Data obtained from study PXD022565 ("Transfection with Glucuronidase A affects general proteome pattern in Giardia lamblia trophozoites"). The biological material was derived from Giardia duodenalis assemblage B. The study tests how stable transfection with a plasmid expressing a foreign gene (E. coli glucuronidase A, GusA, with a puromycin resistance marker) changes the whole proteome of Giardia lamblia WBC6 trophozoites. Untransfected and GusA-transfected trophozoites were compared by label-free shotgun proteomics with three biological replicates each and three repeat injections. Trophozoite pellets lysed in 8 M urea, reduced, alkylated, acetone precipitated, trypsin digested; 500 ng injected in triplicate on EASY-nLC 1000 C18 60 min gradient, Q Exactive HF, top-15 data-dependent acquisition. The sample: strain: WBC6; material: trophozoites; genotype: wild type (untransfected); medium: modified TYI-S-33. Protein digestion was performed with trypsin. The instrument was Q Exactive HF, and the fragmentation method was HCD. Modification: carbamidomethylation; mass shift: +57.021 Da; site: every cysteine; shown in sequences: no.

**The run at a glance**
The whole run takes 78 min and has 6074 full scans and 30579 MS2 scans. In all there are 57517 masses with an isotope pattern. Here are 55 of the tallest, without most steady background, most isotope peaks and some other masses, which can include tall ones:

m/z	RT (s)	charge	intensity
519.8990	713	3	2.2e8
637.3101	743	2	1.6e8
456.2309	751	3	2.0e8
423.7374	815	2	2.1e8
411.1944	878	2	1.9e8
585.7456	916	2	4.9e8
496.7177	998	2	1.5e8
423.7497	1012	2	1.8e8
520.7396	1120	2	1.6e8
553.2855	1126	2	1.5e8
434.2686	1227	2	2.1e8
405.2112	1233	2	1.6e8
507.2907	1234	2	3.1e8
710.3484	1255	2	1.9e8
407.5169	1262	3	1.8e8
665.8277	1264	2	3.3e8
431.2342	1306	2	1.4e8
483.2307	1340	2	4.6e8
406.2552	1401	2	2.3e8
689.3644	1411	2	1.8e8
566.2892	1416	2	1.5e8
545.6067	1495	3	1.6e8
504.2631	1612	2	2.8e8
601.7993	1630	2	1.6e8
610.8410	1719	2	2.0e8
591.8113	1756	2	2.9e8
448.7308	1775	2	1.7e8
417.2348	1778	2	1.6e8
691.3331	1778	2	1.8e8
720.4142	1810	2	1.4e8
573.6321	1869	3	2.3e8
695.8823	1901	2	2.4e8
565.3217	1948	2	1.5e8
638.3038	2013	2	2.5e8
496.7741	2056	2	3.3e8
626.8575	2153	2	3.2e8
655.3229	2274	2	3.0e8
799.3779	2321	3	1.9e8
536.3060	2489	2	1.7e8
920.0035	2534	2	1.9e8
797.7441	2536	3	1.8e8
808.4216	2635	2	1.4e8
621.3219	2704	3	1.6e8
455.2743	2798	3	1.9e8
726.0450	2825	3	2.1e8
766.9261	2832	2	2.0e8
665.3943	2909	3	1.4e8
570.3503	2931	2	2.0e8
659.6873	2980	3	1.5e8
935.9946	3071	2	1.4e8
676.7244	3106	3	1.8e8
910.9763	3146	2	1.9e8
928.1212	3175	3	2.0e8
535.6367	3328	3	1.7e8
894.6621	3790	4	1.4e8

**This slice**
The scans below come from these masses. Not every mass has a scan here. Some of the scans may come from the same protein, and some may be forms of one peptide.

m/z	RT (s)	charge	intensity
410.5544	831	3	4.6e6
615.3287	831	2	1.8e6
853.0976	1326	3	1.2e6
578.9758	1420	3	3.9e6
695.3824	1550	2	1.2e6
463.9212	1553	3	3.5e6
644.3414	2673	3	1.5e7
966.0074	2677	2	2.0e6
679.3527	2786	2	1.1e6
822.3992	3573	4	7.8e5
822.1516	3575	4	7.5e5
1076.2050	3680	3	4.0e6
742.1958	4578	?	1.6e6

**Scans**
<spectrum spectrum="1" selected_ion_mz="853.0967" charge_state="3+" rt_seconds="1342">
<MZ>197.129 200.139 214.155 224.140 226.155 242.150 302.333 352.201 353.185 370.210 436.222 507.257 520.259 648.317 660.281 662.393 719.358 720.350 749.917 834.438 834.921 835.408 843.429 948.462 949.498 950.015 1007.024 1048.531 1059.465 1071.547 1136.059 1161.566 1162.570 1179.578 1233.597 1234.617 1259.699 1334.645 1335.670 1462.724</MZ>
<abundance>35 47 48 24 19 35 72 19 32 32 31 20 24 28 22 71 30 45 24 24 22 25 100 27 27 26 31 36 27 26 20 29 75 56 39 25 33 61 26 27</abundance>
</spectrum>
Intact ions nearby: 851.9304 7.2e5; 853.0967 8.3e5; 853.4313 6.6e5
Possible identities: unassigned

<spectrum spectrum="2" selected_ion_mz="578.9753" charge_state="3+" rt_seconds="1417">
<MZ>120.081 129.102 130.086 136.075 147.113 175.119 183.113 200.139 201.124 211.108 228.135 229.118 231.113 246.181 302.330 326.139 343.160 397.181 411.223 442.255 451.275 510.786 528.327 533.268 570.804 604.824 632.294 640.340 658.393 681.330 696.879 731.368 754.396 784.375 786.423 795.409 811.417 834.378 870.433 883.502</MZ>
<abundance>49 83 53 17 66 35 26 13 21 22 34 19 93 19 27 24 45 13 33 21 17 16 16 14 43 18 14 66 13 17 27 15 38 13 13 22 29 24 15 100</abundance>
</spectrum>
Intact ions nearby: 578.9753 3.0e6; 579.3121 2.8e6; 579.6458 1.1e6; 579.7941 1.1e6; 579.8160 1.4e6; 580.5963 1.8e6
Possible identities:
- LNDLATSHPQGQGGLVK - near certain
Ion assignments:
  129.102 y1-H2O
  130.086 y1-NH3
  147.113 y1
  200.139 a2
  201.124 int(DL-CO)
  211.108 b2-NH3
  228.135 b2
  229.118 int(DL)
  246.181 y2
  326.139 b3-NH3
  343.160 b3
  397.181 int(ATSH)
  442.255 y9 2+
  510.786 y10 2+
  604.824 y12 2+
  640.340 y13 2+
  658.393 y7
  696.879 y14 2+
  754.396 y15 2+
  811.417 y16 2+
  883.502 y9

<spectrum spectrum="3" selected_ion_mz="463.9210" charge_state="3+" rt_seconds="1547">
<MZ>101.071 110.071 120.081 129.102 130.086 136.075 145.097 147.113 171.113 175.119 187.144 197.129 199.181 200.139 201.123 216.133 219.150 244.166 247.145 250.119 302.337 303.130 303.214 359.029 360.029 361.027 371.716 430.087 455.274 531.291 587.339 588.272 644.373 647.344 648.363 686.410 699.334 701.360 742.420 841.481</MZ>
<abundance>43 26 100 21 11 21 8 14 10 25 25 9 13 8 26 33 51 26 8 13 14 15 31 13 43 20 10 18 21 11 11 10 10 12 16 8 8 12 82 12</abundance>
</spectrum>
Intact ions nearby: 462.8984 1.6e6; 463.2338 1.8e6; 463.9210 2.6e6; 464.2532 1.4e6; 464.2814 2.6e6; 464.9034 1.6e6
Possible identities:
- FVSSQVPNLDKR - very likely
Ion assignments:
  101.071 immonium Q
  120.081 immonium F
  175.119 y1
  219.150 a2
  247.145 b2
  303.130 int(SSQ)
  303.214 y2
  371.716 y6 2+
  742.420 y6
  841.481 y7

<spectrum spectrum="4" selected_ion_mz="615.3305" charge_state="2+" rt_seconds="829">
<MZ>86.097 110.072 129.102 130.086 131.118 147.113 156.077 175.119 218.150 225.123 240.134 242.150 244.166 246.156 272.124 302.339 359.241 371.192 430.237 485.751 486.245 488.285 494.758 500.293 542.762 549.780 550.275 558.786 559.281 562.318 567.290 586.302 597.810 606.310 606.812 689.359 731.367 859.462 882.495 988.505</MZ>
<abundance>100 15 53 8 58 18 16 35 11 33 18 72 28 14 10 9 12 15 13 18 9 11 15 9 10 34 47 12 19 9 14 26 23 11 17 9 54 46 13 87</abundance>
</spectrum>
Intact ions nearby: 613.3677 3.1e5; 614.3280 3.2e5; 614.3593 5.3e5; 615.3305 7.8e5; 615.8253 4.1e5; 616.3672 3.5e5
Possible identities:
- LQEKDQEIAR - near certain
Ion assignments:
  86.097 immonium L/I
  175.119 y1
  225.123 b2-NH3
  242.150 b2
  246.156 y2
  359.241 y3
  371.192 b3
  430.237 y7 2+
  485.751 y8-H2O 2+
  486.245 y8-NH3 2+
  488.285 y4
  494.758 y8 2+
  549.780 y9-H2O 2+
  550.275 y9-NH3 2+
  558.786 y9 2+
  606.812 p-NH3 2+
  731.367 y6
  859.462 y7
  988.505 y8

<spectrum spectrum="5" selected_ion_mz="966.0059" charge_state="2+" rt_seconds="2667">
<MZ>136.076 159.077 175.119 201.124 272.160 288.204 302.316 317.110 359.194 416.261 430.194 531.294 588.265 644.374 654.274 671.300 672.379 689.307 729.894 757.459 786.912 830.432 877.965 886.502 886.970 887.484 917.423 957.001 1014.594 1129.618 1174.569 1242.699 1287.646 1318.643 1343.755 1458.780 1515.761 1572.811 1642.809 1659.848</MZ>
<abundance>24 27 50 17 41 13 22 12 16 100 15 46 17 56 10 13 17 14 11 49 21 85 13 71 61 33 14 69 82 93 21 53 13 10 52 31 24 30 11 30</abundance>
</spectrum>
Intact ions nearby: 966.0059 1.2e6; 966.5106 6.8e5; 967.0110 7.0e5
Possible identities:
- SALSNDTLDKEILDQIR - near certain
Ion assignments:
  159.077 b2
  175.119 y1
  201.124 int(LS)
  272.160 b3
  288.204 y2
  317.110 int(SND)
  359.194 b4
  416.261 y3
  430.194 int(LSND)
  531.294 y4
  588.265 b6
  644.374 y5
  671.300 b7-H2O
  672.379 y11 2+
  689.307 b7
  729.894 y12 2+
  757.459 y6
  786.912 y13 2+
  830.432 y14 2+
  877.965 y15-H2O 2+
  886.502 y7
  886.970 y15 2+
  917.423 b9
  957.001 p-H2O 2+
  1014.594 y8
  1129.618 y9
  1174.569 b11
  1242.699 y10
  1287.646 b12
  1343.755 y11
  1458.780 y12
  1515.761 b14
  1572.811 y13
  1642.809 y14-NH3
  1659.848 y14

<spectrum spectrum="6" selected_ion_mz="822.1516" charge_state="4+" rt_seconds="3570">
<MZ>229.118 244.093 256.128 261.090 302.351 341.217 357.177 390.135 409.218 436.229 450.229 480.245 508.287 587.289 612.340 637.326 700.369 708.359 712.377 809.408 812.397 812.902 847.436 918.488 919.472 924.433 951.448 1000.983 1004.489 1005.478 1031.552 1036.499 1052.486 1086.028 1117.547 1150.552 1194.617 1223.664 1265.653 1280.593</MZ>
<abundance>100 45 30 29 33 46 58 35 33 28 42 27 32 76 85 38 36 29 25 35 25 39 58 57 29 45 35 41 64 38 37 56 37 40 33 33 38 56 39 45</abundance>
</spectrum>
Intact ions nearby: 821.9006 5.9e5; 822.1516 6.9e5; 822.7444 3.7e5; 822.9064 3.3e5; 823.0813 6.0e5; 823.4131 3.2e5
Possible identities:
- IDQPTGIMEEVAVDDYDKAYLAFLHSSTR picked at isotope +1 - near certain
Ion assignments:
  229.118 b2
  244.093 int(DQ)
  256.128 int(PTG)
  261.090 int(ME)
  357.177 b3
  450.229 y4
  587.289 y5
  700.369 y6
  708.359 b7-NH3
  847.436 y7
  951.448 y16 2+
  1000.983 y17 2+
  1031.552 y9
  1036.499 y18 2+
  1086.028 y19 2+
  1150.552 y20 2+
  1194.617 y10
  1265.653 y11
  1280.593 y22 2+

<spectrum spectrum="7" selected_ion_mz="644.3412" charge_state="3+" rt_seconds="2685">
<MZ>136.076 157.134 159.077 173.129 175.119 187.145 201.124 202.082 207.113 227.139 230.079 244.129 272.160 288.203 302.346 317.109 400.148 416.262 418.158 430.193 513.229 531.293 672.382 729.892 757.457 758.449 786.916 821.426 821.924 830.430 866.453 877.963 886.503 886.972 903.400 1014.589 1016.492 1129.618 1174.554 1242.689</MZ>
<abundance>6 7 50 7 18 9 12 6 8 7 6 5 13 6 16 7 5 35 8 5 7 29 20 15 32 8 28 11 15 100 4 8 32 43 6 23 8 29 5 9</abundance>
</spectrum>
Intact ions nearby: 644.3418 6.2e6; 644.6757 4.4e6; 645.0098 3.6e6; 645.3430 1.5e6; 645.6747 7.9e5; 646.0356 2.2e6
Same neutral mass as scan 5, in a different charge state and at about the same time. Recurring here: that scan's y7, y8, y9, y11 2+, y12 2+, y13 2+, y14 2+ and y15 2+.
Possible identities:
- SALSNDTLDKEILDQIR - near certain
Ion assignments:
  159.077 b2
  173.129 int(LS-CO)
  175.119 y1
  201.124 int(LS)
  202.082 int(SN)
  230.079 int(ND)
  244.129 int(DK)
  272.160 b3
  288.203 y2
  317.109 int(SND)
  416.262 y3
  418.158 int(SNDT)
  430.193 int(LSND)
  531.293 y4
  672.382 y11 2+
  729.892 y12 2+
  757.457 y6
  786.916 y13 2+
  821.426 y14-H2O 2+
  821.924 y14-NH3 2+
  830.430 y14 2+
  877.963 y15-H2O 2+
  886.503 y7
  886.972 y15 2+
  1014.589 y8
  1129.618 y9
  1174.554 b11

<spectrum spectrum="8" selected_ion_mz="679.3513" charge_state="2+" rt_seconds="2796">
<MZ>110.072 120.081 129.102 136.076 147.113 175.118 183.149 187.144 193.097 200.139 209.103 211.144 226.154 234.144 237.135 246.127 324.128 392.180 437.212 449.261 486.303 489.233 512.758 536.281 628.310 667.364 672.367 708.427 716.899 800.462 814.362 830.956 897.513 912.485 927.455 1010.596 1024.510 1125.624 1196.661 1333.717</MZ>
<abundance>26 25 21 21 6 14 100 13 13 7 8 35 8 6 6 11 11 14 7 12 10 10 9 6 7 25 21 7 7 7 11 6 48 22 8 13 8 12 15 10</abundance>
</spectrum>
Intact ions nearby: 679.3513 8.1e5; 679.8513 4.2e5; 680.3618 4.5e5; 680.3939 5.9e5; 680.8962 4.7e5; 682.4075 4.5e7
Possible identities:
- GYTNDVITFLSK - very likely
Ion assignments:
  120.081 immonium F
  129.102 y1-H2O
  136.076 immonium Y
  147.113 y1
  193.097 a2
  234.144 y2
  708.427 y6

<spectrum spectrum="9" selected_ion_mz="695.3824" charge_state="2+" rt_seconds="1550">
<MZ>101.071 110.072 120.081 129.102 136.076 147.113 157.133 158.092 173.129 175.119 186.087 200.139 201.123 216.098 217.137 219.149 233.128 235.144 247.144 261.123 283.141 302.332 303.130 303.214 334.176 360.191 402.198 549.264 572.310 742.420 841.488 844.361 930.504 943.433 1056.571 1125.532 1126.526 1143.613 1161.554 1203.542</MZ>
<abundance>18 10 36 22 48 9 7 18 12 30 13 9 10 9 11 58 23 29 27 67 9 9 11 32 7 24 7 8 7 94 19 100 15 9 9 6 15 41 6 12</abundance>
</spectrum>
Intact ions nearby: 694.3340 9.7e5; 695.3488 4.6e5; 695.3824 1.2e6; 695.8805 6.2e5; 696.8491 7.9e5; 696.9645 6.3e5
Same neutral mass as scan 3, in a different charge state and at about the same time. Recurring here: scan 3's b2, y1, y2, y6 and y7.
Possible identities:
- FVSSQVPNLDKR - very likely
Ion assignments:
  101.071 immonium Q
  120.081 immonium F
  158.092 y1-NH3
  175.119 y1
  216.098 int(SQ)
  219.149 a2
  247.144 b2
  303.130 int(SSQ)
  303.214 y2
  334.176 b3
  402.198 int(VSSQ)
  549.264 b5
  572.310 y10 2+
  742.420 y6
  841.488 y7
  1056.571 y9
  1143.613 y10

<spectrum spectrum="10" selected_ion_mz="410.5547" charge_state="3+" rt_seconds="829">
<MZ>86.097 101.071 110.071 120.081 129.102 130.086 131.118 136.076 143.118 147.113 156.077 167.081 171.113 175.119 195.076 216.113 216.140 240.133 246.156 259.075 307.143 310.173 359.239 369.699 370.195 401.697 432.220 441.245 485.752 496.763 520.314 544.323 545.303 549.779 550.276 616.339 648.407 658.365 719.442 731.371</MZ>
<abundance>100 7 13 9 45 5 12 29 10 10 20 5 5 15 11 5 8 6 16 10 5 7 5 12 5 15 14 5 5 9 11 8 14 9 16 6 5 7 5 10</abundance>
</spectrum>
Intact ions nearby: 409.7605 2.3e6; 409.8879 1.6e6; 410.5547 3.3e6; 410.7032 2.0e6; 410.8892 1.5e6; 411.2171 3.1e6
Same neutral mass as scan 4, at another charge and at about the same time. Shared peaks include that scan's y1, y2, y3 and y6.
Possible identities:
- LQEKDQEIAR - near certain
Ion assignments:
  86.097 immonium L/I
  101.071 immonium Q
  175.119 y1
  246.156 y2
  359.239 y3
  485.752 y8-H2O 2+
  549.779 y9-H2O 2+
  550.276 y9-NH3 2+
  616.339 y5
  731.371 y6

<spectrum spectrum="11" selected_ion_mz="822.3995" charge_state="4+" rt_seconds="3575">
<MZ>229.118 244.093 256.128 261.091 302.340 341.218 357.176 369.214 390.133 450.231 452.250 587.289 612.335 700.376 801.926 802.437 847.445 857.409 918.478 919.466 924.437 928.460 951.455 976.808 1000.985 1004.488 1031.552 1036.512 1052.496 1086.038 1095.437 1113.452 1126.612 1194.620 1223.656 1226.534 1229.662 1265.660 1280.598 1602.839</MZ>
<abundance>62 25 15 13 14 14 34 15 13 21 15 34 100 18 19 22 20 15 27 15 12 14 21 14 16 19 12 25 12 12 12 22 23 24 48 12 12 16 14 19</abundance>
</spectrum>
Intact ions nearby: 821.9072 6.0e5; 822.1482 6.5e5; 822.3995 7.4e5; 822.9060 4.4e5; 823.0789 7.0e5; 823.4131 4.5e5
Possible identities:
- IDQPTGIMEEVAVDDYDKAYLAFLHSSTR picked at isotope +2 - near certain
Ion assignments:
  229.118 b2
  244.093 int(DQ)
  256.128 int(PTG)
  261.091 int(ME)
  357.176 b3
  369.214 int(PTGI)
  390.133 int(MEE)
  450.231 y4
  587.289 y5
  700.376 y6
  847.445 y7
  918.478 y8
  951.455 y16 2+
  976.808 y26 3+
  1000.985 y17 2+
  1031.552 y9
  1036.512 y18 2+
  1086.038 y19 2+
  1194.620 y10
  1265.660 y11
  1280.598 y22 2+

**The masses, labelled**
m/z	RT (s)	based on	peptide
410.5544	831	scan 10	LQEKDQEIAR
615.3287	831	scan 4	LQEKDQEIAR
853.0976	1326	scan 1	unknown
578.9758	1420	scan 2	LNDLATSHPQGQGGLVK
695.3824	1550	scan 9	FVSSQVPNLDKR
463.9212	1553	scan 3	FVSSQVPNLDKR
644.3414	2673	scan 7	SALSNDTLDKEILDQIR
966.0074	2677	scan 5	SALSNDTLDKEILDQIR
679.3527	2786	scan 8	GYTNDVITFLSK
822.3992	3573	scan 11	IDQPTGIMEEVAVDDYDKAYLAFLHSSTR picked at isotope +2
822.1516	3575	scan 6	IDQPTGIMEEVAVDDYDKAYLAFLHSSTR picked at isotope +1
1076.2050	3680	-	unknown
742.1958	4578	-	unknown